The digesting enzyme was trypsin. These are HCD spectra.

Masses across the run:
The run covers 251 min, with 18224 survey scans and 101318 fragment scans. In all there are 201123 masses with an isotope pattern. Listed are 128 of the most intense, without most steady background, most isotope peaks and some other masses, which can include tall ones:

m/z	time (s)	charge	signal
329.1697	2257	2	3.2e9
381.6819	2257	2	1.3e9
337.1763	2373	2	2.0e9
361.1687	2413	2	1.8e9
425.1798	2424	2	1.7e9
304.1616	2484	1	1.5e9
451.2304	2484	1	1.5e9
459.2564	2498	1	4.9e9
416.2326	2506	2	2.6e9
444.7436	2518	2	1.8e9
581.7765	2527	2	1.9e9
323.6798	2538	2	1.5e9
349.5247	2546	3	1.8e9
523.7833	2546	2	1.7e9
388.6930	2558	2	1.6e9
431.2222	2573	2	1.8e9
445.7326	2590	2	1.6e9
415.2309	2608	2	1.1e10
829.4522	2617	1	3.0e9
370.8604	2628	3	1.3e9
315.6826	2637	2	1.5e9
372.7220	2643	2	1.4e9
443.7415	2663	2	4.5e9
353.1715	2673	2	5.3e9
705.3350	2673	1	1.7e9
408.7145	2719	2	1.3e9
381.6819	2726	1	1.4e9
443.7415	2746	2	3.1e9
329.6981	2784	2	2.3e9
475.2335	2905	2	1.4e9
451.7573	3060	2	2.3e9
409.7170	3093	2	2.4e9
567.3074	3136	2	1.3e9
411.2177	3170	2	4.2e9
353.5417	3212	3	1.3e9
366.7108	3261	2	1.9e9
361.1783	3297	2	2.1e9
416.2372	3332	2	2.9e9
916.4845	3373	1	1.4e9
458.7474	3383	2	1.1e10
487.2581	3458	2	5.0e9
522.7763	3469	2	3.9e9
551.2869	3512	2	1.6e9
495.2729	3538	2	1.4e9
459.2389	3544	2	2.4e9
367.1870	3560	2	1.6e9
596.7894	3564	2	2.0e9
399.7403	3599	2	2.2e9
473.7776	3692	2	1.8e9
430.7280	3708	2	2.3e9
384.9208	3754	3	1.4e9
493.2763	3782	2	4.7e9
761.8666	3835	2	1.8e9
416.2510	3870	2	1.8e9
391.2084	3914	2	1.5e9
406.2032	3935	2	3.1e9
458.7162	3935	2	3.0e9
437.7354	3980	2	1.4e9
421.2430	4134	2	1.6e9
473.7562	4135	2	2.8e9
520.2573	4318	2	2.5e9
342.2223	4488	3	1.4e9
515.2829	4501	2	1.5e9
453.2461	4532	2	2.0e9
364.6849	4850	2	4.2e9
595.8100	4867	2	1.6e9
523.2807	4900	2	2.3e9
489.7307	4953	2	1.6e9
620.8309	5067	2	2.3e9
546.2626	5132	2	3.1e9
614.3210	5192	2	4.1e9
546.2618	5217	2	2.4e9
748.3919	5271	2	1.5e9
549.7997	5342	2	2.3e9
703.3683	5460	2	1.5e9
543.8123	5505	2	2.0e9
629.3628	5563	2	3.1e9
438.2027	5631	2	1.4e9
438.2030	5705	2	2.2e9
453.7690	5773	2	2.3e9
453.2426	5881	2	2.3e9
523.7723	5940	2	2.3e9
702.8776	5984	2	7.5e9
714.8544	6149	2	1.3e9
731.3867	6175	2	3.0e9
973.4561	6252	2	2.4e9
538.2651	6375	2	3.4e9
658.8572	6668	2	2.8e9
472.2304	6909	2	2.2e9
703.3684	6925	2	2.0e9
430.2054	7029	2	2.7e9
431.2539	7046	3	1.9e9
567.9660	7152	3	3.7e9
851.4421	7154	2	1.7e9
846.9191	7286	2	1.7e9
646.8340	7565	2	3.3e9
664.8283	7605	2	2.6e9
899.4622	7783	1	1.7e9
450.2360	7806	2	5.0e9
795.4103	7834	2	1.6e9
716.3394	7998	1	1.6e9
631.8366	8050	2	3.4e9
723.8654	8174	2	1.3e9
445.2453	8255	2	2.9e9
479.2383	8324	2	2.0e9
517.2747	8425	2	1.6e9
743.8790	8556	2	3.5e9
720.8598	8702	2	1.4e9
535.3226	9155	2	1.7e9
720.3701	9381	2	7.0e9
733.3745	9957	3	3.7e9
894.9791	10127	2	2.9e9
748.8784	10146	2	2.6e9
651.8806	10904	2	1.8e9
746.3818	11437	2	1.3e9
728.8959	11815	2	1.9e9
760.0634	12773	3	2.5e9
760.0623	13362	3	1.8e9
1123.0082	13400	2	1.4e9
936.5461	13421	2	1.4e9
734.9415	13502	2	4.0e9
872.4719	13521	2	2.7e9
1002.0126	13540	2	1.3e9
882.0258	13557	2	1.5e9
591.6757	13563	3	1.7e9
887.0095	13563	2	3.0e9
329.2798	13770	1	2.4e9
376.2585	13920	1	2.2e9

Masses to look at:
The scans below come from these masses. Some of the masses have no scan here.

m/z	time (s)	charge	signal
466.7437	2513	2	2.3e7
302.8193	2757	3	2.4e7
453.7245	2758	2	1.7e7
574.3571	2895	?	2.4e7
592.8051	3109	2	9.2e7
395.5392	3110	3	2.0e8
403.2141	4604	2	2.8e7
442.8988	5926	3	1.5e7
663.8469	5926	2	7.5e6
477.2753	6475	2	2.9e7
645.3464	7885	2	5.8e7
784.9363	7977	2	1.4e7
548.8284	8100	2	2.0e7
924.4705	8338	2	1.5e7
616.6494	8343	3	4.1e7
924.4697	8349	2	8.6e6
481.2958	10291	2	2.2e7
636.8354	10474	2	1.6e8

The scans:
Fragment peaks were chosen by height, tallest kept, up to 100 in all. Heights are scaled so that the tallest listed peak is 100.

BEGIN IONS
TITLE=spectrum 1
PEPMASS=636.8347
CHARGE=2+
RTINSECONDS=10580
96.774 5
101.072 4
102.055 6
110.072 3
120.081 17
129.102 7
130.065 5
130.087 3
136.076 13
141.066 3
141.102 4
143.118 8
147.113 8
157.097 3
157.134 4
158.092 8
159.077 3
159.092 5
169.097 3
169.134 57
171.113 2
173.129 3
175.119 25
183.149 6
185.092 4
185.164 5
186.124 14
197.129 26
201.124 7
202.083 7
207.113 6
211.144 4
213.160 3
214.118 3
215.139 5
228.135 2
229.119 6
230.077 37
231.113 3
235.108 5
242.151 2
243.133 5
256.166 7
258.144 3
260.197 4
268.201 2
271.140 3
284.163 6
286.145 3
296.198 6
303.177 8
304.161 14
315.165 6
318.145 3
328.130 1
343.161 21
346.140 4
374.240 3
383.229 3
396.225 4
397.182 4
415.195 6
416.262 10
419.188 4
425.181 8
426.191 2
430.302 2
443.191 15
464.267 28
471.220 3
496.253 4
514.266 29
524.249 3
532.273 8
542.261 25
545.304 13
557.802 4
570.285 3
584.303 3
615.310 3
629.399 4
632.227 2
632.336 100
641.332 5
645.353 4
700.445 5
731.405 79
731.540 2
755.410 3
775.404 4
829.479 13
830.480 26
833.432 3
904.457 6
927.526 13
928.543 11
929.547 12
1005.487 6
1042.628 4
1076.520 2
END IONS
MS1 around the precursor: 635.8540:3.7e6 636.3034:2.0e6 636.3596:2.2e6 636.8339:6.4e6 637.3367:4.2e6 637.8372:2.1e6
Assigned peaks:
* 175.119 = y1
* 303.177 = y2
* 416.262 = y3
* 545.304 = y4
* 632.336 = y5
* 731.405 = y6
* 830.480 = y7
* 927.526 = y8
* 464.267 = y8++
* 346.140 = b3
* 443.191 = b4
* 542.261 = b5
* 641.332 = b6
* 158.092 = y1-NH3
* 615.310 = y5-NH3
* 328.130 = b3-H2O
* 425.181 = b4-H2O
* 524.249 = b5-H2O
* 231.113 = a2
* 318.145 = a3
* 415.195 = a4
* 514.266 = a5
* 157.097 = internal SP-CO
* 169.134 = internal PV-CO
* 185.092 = internal SP
* 197.129 = internal PV
* 207.113 = internal FS-CO
* 215.139 = internal EL-CO
* 235.108 = internal FS
* 242.151 = internal LQ
* 243.133 = internal EL
* 296.198 = internal PVV
* 383.229 = internal SPVV
* 101.072 = Q immonium
* 102.055 = E immonium
* 120.081 = F immonium
Possible peptides:
#1 (pyro)-QFSPVVSELQR	0.99

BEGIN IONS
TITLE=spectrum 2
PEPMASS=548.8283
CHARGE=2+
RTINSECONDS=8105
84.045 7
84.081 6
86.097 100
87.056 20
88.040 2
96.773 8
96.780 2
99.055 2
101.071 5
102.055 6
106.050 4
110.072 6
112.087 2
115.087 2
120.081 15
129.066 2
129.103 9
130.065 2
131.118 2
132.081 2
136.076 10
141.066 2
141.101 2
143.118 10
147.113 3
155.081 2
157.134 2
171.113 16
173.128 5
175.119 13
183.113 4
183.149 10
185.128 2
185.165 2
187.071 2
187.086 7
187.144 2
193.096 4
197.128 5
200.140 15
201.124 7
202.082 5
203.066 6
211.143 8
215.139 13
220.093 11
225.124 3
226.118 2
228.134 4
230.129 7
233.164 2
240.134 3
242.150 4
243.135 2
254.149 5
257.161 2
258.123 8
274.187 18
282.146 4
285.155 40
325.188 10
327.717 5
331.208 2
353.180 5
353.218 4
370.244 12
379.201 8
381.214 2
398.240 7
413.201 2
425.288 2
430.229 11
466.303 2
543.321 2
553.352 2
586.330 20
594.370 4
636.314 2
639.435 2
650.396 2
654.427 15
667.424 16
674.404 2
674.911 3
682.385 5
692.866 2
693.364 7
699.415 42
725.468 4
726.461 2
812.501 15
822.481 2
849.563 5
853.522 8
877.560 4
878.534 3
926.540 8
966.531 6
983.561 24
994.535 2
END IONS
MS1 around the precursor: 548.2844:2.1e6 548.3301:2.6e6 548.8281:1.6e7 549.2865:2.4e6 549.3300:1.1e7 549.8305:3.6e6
Assigned peaks:
* 106.050 = y1
* 220.093 = y2
* 430.229 = y4
* 586.330 = y5
* 699.415 = y6
* 812.501 = y7
* 926.540 = y8
* 983.561 = y9
* 171.113 = b2
* 285.155 = b3
* 398.240 = b4
* 667.424 = b6
* 877.560 = b8
* 88.040 = y1-H2O
* 202.082 = y2-H2O
* 203.066 = y2-NH3
* 413.201 = y4-NH3
* 682.385 = y6-NH3
* 966.531 = y9-NH3
* 381.214 = b4-NH3
* 650.396 = b6-NH3
* 143.118 = a2
* 257.161 = a3
* 370.244 = a4
* 849.563 = a8
* 183.149 = internal PL-CO
* 200.140 = internal NL-CO
* 211.143 = internal PL
* 228.134 = internal NL
* 325.188 = internal PLN
* 86.097 = L/I immonium
* 87.056 = N immonium
* 112.087 = R-NH3 immonium
Possible peptides:
#1 LGNLLRPLNS	0.99

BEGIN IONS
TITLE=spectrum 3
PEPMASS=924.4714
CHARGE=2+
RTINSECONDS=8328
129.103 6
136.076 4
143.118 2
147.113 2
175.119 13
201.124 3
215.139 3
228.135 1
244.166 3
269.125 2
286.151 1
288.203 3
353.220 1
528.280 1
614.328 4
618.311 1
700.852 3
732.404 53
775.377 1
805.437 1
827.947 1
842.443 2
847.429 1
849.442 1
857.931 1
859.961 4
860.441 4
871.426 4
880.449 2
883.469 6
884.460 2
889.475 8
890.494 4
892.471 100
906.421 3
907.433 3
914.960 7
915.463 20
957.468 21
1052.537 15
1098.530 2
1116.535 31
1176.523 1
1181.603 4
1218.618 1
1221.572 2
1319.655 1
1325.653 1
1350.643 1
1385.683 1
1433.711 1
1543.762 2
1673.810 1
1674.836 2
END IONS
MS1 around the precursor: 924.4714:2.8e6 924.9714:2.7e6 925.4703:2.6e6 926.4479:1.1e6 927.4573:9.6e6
Assigned peaks:
* 175.119 = y1
* 732.404 = y6
* 847.429 = y7
* 286.151 = b2
* 528.280 = b4
* 1116.535 = b9
* 1673.810 = b14
* 269.125 = b2-NH3
* 1052.537 = b9-CH4SO
* 1098.530 = b9-H2O
* 892.471 = precursor-CH4SO++
* 915.463 = precursor-H2O++
Possible peptides:
#1 ERLQ(deam)VVQM(ox)DPAFLER	0.90
#2 ERLQVVQ(deam)M(ox)DPAFLER	0.05

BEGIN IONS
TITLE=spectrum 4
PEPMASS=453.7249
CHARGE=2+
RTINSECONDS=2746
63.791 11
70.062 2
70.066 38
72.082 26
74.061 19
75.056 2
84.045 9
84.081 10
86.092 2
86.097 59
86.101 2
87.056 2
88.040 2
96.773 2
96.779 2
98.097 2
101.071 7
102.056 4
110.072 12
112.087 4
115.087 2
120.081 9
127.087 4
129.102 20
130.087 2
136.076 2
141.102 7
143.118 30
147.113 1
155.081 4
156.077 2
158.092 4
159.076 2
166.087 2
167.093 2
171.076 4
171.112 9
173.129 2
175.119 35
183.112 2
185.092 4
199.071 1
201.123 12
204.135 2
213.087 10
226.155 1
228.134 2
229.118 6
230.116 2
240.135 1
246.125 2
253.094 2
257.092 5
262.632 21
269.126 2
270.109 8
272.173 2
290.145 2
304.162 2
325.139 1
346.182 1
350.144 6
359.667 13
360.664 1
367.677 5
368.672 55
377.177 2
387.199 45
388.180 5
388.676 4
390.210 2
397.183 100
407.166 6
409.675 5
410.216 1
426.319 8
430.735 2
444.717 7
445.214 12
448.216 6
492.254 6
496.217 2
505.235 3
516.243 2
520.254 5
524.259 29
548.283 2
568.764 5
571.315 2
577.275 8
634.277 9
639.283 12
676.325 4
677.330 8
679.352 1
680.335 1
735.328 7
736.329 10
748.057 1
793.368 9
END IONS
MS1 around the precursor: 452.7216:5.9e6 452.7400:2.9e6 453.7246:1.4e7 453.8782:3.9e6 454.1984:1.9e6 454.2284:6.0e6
Assigned peaks:
* 175.119 = y1
* 290.145 = y2
* 387.199 = y3
* 524.259 = y4
* 262.632 = y4++
* 639.283 = y5
* 736.329 = y6
* 368.672 = y6++
* 793.368 = y7
* 397.183 = y7++
* 171.112 = b2
* 520.254 = b5
* 158.092 = y1-NH3
* 359.667 = y6-H2O++
* 388.180 = y7-H2O++
* 143.118 = a2
* 492.254 = a5
* 444.717 = precursor-H2O++
* 445.214 = precursor-NH3++
* 127.087 = internal GP-CO
* 155.081 = internal GP
* 185.092 = internal PD-CO
* 213.087 = internal PD
* 253.094 = internal DH
* 270.109 = internal GPD
* 350.144 = internal PDH
* 407.166 = internal GPDH
* 70.066 = P immonium
* 86.097 = L/I immonium
* 88.040 = D immonium
* 110.072 = H immonium
* 112.087 = R-NH3 immonium
Possible peptides:
#1 LGPDHPDR	0.99

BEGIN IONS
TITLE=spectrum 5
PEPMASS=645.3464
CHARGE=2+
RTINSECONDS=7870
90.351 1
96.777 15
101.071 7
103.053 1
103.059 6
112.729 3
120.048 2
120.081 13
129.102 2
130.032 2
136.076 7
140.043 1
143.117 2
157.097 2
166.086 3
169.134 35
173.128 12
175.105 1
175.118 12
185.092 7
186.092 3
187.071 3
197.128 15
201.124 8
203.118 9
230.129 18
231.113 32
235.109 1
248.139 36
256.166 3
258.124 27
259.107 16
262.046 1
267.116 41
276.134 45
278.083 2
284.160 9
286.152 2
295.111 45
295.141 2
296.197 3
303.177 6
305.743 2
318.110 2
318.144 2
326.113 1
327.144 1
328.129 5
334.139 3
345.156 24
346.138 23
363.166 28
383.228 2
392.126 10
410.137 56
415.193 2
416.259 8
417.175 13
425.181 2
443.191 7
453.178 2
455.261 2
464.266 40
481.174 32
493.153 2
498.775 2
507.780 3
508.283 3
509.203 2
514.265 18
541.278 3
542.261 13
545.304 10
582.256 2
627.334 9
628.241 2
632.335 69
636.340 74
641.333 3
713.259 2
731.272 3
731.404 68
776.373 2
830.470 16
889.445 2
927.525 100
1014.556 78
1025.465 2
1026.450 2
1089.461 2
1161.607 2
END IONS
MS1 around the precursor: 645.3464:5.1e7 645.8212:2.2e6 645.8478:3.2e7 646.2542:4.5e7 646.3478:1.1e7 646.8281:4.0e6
Relative to scan 1, the neutral mass is about 17.02 Da heavier. Shared peaks include that scan's y2, y3, y4, y5, y6, y7, y8 and y8++. Shifted by that mass: that scan's b3 to 363.166.
Assigned peaks:
* 175.118 = y1
* 303.177 = y2
* 416.259 = y3
* 545.304 = y4
* 632.335 = y5
* 731.404 = y6
* 830.470 = y7
* 927.525 = y8
* 464.266 = y8++
* 1014.556 = y9
* 507.780 = y9++
* 276.134 = b2
* 363.166 = b3
* 286.152 = y2-NH3
* 455.261 = y8-H2O++
* 498.775 = y9-H2O++
* 258.124 = b2-H2O
* 259.107 = b2-NH3
* 345.156 = b3-H2O
* 346.138 = b3-NH3
* 443.191 = b4-NH3
* 541.278 = b5-H2O
* 542.261 = b5-NH3
* 641.333 = b6-NH3
* 101.071 = a1
* 248.139 = a2
* 636.340 = precursor-H2O++
* 157.097 = internal SP-CO
* 169.134 = internal PV-CO
* 185.092 = internal SP
* 197.128 = internal PV
* 235.109 = internal FS
* 284.160 = internal SPV
* 296.197 = internal PVV
* 383.228 = internal SPVV
* 120.081 = F immonium
* 508.283 = y9++ isotope
Possible peptides:
#1 QFSPVVSELQR	0.99

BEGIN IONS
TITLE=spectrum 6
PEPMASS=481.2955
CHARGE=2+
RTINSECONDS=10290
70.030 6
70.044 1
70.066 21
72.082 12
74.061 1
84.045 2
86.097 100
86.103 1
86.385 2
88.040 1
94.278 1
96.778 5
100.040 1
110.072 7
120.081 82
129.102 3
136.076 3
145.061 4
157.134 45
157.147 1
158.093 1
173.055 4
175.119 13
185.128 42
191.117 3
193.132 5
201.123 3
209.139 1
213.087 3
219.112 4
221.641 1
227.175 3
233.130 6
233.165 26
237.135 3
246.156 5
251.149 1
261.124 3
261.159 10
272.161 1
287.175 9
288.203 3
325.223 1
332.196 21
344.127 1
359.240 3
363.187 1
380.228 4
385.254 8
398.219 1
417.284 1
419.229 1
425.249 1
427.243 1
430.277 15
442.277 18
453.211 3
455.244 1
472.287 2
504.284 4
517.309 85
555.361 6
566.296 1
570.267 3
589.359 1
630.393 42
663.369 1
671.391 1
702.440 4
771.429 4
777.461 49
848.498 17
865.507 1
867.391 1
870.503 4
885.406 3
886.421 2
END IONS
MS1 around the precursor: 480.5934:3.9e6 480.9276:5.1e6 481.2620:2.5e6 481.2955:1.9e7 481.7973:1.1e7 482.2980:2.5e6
Assigned peaks:
* 175.119 = y1
* 246.156 = y2
* 359.240 = y3
* 430.277 = y4
* 517.309 = y5
* 630.393 = y6
* 777.461 = y7
* 848.498 = y8
* 185.128 = b2
* 332.196 = b3
* 158.093 = y1-NH3
* 380.228 = y7-H2O++
* 157.134 = a2
* 472.287 = precursor-H2O++
* 191.117 = internal AF-CO
* 201.123 = internal LS
* 219.112 = internal AF
* 233.165 = internal FL-CO
* 261.159 = internal FL
* 272.161 = internal LSA
* 419.229 = internal AFLS
* 86.097 = L/I immonium
* 120.081 = F immonium
Possible peptides:
#1 LAFLSALAR	0.99

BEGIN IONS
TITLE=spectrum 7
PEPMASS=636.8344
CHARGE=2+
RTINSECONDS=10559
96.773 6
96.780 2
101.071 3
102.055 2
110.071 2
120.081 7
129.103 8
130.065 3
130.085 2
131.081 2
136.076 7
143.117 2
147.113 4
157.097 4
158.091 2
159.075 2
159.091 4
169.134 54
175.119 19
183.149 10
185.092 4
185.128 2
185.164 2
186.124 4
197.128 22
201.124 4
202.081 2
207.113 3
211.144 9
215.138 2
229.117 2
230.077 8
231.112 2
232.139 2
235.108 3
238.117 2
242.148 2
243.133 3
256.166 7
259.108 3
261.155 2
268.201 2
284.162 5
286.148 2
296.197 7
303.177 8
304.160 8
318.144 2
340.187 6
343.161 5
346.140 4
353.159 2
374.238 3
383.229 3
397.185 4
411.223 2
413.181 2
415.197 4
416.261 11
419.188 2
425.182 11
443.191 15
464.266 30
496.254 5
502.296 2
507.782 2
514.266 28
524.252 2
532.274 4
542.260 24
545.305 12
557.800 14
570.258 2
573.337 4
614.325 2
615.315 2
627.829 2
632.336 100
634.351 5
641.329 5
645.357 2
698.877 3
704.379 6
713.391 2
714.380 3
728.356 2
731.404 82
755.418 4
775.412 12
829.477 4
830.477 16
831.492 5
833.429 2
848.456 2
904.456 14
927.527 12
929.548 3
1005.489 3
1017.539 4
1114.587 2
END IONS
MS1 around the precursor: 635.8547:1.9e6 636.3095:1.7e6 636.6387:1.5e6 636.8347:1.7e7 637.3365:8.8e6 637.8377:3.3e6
The same precursor as scan 1 and at about the same time. The peaks in common include scan 1's y2, y3, y4, y5, y6, y7, y8 and y8++.
Assigned peaks:
* 175.119 = y1
* 303.177 = y2
* 416.261 = y3
* 545.305 = y4
* 632.336 = y5
* 731.404 = y6
* 830.477 = y7
* 927.527 = y8
* 464.266 = y8++
* 507.782 = y9++
* 259.108 = b2
* 346.140 = b3
* 443.191 = b4
* 542.260 = b5
* 641.329 = b6
* 728.356 = b7
* 158.091 = y1-NH3
* 286.148 = y2-NH3
* 614.325 = y5-H2O
* 615.315 = y5-NH3
* 713.391 = y6-H2O
* 714.380 = y6-NH3
* 425.182 = b4-H2O
* 524.252 = b5-H2O
* 231.112 = a2
* 318.144 = a3
* 415.197 = a4
* 514.266 = a5
* 627.829 = precursor-H2O++
* 157.097 = internal SP-CO
* 169.134 = internal PV-CO
* 185.092 = internal SP
* 197.128 = internal PV
* 207.113 = internal FS-CO
* 215.138 = internal EL-CO
* 235.108 = internal FS
* 242.148 = internal LQ
* 243.133 = internal EL
* 284.162 = internal SPV
* 296.197 = internal PVV
* 383.229 = internal SPVV
* 101.071 = Q immonium
* 102.055 = E immonium
* 120.081 = F immonium
Possible peptides:
#1 (pyro)-QFSPVVSELQR	0.99

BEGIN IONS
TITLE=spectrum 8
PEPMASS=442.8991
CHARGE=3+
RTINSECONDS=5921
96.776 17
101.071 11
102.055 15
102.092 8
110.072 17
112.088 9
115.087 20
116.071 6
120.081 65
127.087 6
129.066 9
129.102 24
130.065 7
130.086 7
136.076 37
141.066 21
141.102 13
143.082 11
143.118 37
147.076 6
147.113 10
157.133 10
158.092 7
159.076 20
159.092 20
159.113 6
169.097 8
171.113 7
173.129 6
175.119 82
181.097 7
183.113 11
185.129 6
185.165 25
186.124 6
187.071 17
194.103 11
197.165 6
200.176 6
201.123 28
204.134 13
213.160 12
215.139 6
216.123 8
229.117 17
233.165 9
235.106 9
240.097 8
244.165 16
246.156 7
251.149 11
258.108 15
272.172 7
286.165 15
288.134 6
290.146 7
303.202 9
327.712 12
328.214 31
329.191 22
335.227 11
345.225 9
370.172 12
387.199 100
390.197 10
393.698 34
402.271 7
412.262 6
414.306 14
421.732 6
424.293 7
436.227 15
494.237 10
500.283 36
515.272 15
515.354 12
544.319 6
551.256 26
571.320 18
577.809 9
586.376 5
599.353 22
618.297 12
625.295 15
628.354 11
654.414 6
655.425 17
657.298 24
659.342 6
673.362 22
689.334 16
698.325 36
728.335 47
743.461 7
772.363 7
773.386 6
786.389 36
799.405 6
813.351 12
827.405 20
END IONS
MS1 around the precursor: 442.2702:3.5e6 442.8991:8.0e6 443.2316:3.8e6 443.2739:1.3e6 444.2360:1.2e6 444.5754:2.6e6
Assigned peaks:
* 175.119 = y1
* 290.146 = y2
* 387.199 = y3
* 194.103 = y3++
* 500.283 = y4
* 599.353 = y5
* 251.149 = b2
* 494.237 = b5
* 657.298 = b6
* 728.335 = b7
* 827.405 = b8
* 158.092 = y1-NH3
* 370.172 = y3-NH3
* 799.405 = a8
* 110.072 = H immonium
* 112.088 = R-NH3 immonium
* 136.076 = Y immonium
Possible peptides:
#1 LHGADYAVIPDR	0.99

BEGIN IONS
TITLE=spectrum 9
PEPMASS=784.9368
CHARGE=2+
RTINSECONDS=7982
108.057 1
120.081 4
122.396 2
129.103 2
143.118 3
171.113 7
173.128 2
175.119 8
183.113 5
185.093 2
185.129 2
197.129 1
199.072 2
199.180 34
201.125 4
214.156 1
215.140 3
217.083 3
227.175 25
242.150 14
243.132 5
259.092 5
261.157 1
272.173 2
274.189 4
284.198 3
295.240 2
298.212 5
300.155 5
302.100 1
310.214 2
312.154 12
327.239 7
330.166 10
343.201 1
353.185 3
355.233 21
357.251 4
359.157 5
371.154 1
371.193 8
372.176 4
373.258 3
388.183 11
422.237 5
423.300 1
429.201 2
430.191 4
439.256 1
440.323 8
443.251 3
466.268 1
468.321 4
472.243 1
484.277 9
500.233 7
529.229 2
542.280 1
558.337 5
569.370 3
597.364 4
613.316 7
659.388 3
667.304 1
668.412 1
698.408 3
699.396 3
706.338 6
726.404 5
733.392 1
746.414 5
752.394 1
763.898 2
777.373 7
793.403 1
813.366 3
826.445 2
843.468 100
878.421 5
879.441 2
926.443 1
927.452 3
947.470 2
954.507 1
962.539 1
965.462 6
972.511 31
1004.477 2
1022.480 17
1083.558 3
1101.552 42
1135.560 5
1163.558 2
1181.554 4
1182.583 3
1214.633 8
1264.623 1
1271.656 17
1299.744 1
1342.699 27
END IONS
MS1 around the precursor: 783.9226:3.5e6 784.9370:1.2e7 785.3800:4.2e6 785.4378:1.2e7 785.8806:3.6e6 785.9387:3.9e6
Assigned peaks:
* 175.119 = y1
* 274.189 = y2
* 373.258 = y3
* 558.337 = y5
* 746.414 = y7
* 843.468 = y8
* 422.237 = y8++
* 972.511 = y9
* 1101.552 = y10
* 1214.633 = y11
* 1271.656 = y12
* 1342.699 = y13
* 227.175 = b2
* 298.212 = b3
* 355.233 = b4
* 468.321 = b5
* 597.364 = b6
* 726.404 = b7
* 826.445 = y8-NH3
* 954.507 = y9-H2O
* 542.280 = y10-H2O++
* 199.180 = a2
* 327.239 = a4
* 440.323 = a5
* 698.408 = a7
* 143.118 = internal GL-CO
* 171.113 = internal GL
* 185.129 = internal IA
* 215.140 = internal LE-CO
* 242.150 = internal IAG
* 243.132 = internal LE
* 259.092 = internal EE
* 300.155 = internal GLE
* 371.193 = internal AGLE
* 372.176 = internal LEE
* 429.201 = internal GLEE
Possible peptides:
#1 IIAGLEEPTSGQVVR	0.99

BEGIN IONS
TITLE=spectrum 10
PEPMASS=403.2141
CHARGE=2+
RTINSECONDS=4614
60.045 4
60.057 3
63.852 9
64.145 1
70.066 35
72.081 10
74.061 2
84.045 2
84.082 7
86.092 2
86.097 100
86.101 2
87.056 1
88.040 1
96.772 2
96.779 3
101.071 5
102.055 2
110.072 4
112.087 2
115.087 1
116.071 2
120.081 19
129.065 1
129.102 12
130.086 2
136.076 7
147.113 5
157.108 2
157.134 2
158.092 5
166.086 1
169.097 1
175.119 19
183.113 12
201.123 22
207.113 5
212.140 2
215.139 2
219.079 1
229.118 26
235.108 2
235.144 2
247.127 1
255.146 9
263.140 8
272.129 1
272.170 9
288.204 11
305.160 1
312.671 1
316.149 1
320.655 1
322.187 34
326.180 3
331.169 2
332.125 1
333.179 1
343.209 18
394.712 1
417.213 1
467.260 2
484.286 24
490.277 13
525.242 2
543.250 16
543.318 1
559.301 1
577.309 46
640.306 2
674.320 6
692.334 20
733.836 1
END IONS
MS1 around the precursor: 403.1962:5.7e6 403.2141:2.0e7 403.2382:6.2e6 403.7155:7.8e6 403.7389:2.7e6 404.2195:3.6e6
Assigned peaks:
* 175.119 = y1
* 272.170 = y2
* 343.209 = y3
* 490.277 = y4
* 577.309 = y5
* 692.334 = y6
* 229.118 = b2
* 316.149 = b3
* 157.108 = y1-H2O
* 158.092 = y1-NH3
* 255.146 = y2-NH3
* 326.180 = y3-NH3
* 559.301 = y5-H2O
* 674.320 = y6-H2O
* 201.123 = a2
* 169.097 = internal AP
* 207.113 = internal SF-CO
* 235.108 = internal SF
* 60.045 = S immonium
* 70.066 = P immonium
* 86.097 = L/I immonium
* 88.040 = D immonium
* 112.087 = R-NH3 immonium
* 120.081 = F immonium
Possible peptides:
#1 LDSFAPR	0.99

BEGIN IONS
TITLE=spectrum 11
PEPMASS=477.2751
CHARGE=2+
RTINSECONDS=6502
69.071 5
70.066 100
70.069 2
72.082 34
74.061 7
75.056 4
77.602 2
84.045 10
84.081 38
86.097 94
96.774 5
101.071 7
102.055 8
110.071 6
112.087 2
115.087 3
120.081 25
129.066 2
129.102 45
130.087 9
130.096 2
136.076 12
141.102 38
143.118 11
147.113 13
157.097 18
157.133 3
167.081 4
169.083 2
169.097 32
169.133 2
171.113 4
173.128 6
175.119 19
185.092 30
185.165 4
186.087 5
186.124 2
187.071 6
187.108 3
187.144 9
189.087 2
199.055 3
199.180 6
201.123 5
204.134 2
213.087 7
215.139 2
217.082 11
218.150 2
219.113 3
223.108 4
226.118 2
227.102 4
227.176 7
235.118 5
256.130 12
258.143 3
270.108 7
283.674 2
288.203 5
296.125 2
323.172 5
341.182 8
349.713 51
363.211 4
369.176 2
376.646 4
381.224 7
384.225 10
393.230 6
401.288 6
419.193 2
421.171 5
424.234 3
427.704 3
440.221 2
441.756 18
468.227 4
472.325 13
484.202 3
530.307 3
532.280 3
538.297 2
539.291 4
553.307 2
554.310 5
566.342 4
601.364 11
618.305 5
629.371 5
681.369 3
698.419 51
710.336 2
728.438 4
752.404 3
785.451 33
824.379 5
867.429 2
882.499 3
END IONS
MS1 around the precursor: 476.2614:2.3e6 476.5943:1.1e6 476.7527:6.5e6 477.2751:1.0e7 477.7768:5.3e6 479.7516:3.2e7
Assigned peaks:
* 175.119 = y1
* 288.203 = y2
* 401.288 = y3
* 472.325 = y4
* 601.364 = y5
* 698.419 = y6
* 349.713 = y6++
* 785.451 = y7
* 393.230 = y7++
* 882.499 = y8
* 441.756 = y8++
* 169.097 = b2
* 256.130 = b3
* 384.225 = y7-H2O++
* 141.102 = a2
* 157.097 = internal PS-CO
* 167.081 = internal PS-H2O
* 185.092 = internal PS
* 199.180 = internal LI-CO
* 227.102 = internal PE
* 227.176 = internal LI
* 70.066 = P immonium
* 84.045 = E-H2O immonium
* 86.097 = L/I immonium
* 102.055 = E immonium
* 112.087 = R-NH3 immonium
Possible peptides:
#1 APSPEALIR	0.99

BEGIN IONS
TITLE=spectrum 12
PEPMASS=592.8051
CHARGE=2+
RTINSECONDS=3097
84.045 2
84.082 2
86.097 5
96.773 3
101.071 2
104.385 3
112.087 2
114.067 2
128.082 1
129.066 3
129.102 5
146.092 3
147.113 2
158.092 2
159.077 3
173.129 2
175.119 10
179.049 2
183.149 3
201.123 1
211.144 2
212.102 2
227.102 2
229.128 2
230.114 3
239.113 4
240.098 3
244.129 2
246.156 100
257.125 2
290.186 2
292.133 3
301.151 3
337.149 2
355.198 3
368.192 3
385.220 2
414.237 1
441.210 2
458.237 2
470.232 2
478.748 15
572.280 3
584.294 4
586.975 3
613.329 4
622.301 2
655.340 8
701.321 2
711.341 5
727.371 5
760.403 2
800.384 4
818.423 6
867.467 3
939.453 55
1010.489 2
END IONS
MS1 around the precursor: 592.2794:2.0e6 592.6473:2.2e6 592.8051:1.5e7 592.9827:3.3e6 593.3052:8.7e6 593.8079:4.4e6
Assigned peaks:
* 175.119 = y1
* 246.156 = y2
* 458.237 = y4
* 572.280 = y5
* 701.321 = y6
* 800.384 = y7
* 478.748 = y8++
* 385.220 = b3
* 613.329 = b5
* 727.371 = b6
* 939.453 = b8
* 470.232 = b8++
* 1010.489 = b9
* 158.092 = y1-NH3
* 229.128 = y2-NH3
* 441.210 = y4-NH3
* 368.192 = b3-NH3
* 201.123 = a2
* 584.294 = precursor-NH3++
* 212.102 = internal NP
* 84.045 = E-H2O immonium
* 86.097 = L/I immonium
* 112.087 = R-NH3 immonium
Possible peptides:
#1 LDRVENPDAR	0.99

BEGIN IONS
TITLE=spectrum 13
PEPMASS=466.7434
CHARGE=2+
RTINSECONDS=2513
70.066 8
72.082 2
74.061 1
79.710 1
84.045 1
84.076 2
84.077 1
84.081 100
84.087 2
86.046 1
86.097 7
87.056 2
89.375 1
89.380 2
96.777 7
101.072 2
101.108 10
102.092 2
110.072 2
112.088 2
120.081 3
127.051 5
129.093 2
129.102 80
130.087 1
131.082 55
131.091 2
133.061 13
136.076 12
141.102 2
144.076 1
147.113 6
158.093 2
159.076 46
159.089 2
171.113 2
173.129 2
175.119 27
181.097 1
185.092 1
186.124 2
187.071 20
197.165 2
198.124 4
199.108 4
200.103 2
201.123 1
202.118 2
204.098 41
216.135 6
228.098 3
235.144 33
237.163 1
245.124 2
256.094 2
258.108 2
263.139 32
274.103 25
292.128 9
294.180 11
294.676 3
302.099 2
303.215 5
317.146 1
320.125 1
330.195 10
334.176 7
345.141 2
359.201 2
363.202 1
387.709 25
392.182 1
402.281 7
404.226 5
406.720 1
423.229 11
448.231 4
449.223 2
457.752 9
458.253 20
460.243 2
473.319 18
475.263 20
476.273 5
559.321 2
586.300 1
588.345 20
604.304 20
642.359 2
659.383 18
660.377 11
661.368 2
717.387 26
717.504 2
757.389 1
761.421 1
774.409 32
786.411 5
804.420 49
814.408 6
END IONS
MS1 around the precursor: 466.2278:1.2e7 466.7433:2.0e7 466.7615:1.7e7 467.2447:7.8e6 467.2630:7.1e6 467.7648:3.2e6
Assigned peaks: no assignments
Possible peptides: unidentified

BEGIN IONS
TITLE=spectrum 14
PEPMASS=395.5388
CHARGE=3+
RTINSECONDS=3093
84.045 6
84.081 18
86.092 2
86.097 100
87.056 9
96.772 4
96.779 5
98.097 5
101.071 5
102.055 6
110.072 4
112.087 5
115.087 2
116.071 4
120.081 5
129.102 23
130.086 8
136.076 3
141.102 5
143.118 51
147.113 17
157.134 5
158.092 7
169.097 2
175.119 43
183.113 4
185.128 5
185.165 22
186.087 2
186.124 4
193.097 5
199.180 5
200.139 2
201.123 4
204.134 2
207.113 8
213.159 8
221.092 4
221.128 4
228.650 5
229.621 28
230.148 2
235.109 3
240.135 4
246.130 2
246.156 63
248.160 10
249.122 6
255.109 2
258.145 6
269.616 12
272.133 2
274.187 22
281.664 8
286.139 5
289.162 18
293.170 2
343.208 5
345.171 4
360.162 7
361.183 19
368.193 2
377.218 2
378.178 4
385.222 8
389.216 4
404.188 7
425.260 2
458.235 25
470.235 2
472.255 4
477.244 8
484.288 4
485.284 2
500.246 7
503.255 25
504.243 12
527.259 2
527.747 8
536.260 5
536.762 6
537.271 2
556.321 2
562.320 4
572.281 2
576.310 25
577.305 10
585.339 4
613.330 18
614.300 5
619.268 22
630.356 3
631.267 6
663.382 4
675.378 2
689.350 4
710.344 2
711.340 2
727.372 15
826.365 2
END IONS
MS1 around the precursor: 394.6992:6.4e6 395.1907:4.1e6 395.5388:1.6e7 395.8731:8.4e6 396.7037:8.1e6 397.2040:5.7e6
The same neutral mass as scan 12, at another charge and at about the same time. The peaks in common include that scan's b3, b5, b6, b8++, y1, y2, y4 and y5.
Assigned peaks:
* 175.119 = y1
* 246.156 = y2
* 361.183 = y3
* 458.235 = y4
* 229.621 = y4++
* 572.281 = y5
* 536.260 = y9++
* 385.222 = b3
* 484.288 = b4
* 613.330 = b5
* 727.372 = b6
* 470.235 = b8++
* 158.092 = y1-NH3
* 527.259 = y9-H2O++
* 527.747 = y9-NH3++
* 368.193 = b3-NH3
* 710.344 = b6-NH3
* 201.123 = a2
* 585.339 = a5
* 500.246 = internal DRVE
* 84.045 = E-H2O immonium
* 86.097 = L/I immonium
* 87.056 = N immonium
* 102.055 = E immonium
* 112.087 = R-NH3 immonium
* 536.762 = y9++ isotope
Possible peptides:
#1 LDRVENPDAR	0.99

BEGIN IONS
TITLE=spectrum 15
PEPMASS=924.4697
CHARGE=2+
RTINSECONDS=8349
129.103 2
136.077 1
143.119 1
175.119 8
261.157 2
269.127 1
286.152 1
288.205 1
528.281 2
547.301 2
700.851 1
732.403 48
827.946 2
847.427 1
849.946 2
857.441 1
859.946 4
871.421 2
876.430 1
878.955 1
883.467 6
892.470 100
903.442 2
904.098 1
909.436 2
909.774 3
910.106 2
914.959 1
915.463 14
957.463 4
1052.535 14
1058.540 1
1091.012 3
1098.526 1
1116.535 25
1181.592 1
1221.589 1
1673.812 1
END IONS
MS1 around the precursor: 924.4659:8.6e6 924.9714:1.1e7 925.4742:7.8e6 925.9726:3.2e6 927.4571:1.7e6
Same precursor as scan 3 and at about the same time. The peaks in common include that scan's b2, b4, b9, b14, y1, y6 and y7.
Assigned peaks:
* 175.119 = y1
* 732.403 = y6
* 847.427 = y7
* 1221.589 = y10
* 859.946 = y14++
* 286.152 = b2
* 528.281 = b4
* 1116.535 = b9
* 1673.812 = b14
* 827.946 = y14-CH4SO++
* 269.127 = b2-NH3
* 1052.535 = b9-CH4SO
* 1098.526 = b9-H2O
* 892.470 = precursor-CH4SO++
* 915.463 = precursor-H2O++
* 261.157 = internal FL
Possible peptides:
#1 ERLQ(deam)VVQM(ox)DPAFLER	0.95

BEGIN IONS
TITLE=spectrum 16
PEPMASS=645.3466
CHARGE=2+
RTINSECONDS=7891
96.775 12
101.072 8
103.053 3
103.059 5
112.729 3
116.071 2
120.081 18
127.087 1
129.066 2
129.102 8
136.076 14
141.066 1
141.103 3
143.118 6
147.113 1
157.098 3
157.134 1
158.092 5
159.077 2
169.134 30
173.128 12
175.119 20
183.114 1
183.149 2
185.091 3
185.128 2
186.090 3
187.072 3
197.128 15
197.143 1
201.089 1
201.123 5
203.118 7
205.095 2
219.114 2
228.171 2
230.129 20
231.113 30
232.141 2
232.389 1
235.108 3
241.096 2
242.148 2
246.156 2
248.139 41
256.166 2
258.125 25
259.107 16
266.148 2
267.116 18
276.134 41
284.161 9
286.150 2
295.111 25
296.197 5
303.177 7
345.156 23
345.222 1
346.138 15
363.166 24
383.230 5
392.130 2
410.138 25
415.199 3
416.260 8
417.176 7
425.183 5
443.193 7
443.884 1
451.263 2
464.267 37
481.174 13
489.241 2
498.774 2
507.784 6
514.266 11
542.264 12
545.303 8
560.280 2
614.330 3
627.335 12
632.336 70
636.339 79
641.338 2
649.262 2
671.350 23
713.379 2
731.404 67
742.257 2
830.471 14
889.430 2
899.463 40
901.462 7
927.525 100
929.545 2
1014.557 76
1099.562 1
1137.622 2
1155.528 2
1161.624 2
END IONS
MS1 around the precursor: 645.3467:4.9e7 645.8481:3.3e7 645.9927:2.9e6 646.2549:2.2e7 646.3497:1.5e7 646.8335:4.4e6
The same precursor as scan 5 and at about the same time. Recurring here: that scan's y4, y5, y6, y7, y8, y8++, y9 and y9++.
Assigned peaks:
* 175.119 = y1
* 303.177 = y2
* 416.260 = y3
* 545.303 = y4
* 632.336 = y5
* 731.404 = y6
* 830.471 = y7
* 927.525 = y8
* 464.267 = y8++
* 1014.557 = y9
* 507.784 = y9++
* 1161.624 = y10
* 276.134 = b2
* 363.166 = b3
* 158.092 = y1-NH3
* 286.150 = y2-NH3
* 614.330 = y5-H2O
* 498.774 = y9-H2O++
* 258.125 = b2-H2O
* 259.107 = b2-NH3
* 345.156 = b3-H2O
* 346.138 = b3-NH3
* 443.193 = b4-NH3
* 542.264 = b5-NH3
* 101.072 = a1
* 248.139 = a2
* 636.339 = precursor-H2O++
* 157.098 = internal SP-CO
* 169.134 = internal PV-CO
* 185.091 = internal SP
* 197.128 = internal PV
* 235.108 = internal FS
* 242.148 = internal LQ
* 266.148 = internal SPV-H2O
* 284.161 = internal SPV
* 296.197 = internal PVV
* 383.230 = internal SPVV
* 120.081 = F immonium
Possible peptides:
#1 QFSPVVSELQR	0.99

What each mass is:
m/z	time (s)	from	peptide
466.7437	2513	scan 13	not assigned
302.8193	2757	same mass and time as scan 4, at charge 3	LGPDHPDR
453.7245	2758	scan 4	LGPDHPDR
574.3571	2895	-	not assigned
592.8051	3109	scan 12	LDRVENPDAR
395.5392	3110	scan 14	LDRVENPDAR
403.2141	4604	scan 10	LDSFAPR
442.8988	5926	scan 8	LHGADYAVIPDR
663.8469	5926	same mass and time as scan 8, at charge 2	LHGADYAVIPDR
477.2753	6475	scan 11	APSPEALIR
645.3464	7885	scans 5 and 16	QFSPVVSELQR
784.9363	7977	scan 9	IIAGLEEPTSGQVVR
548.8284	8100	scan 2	LGNLLRPLNS
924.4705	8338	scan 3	ERLQ(deam)VVQM(ox)DPAFLER (site uncertain)
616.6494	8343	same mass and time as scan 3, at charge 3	ERLQ(deam)VVQM(ox)DPAFLER (site uncertain)
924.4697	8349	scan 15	ERLQ(deam)VVQM(ox)DPAFLER
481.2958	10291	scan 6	LAFLSALAR
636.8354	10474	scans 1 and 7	(pyro)-QFSPVVSELQR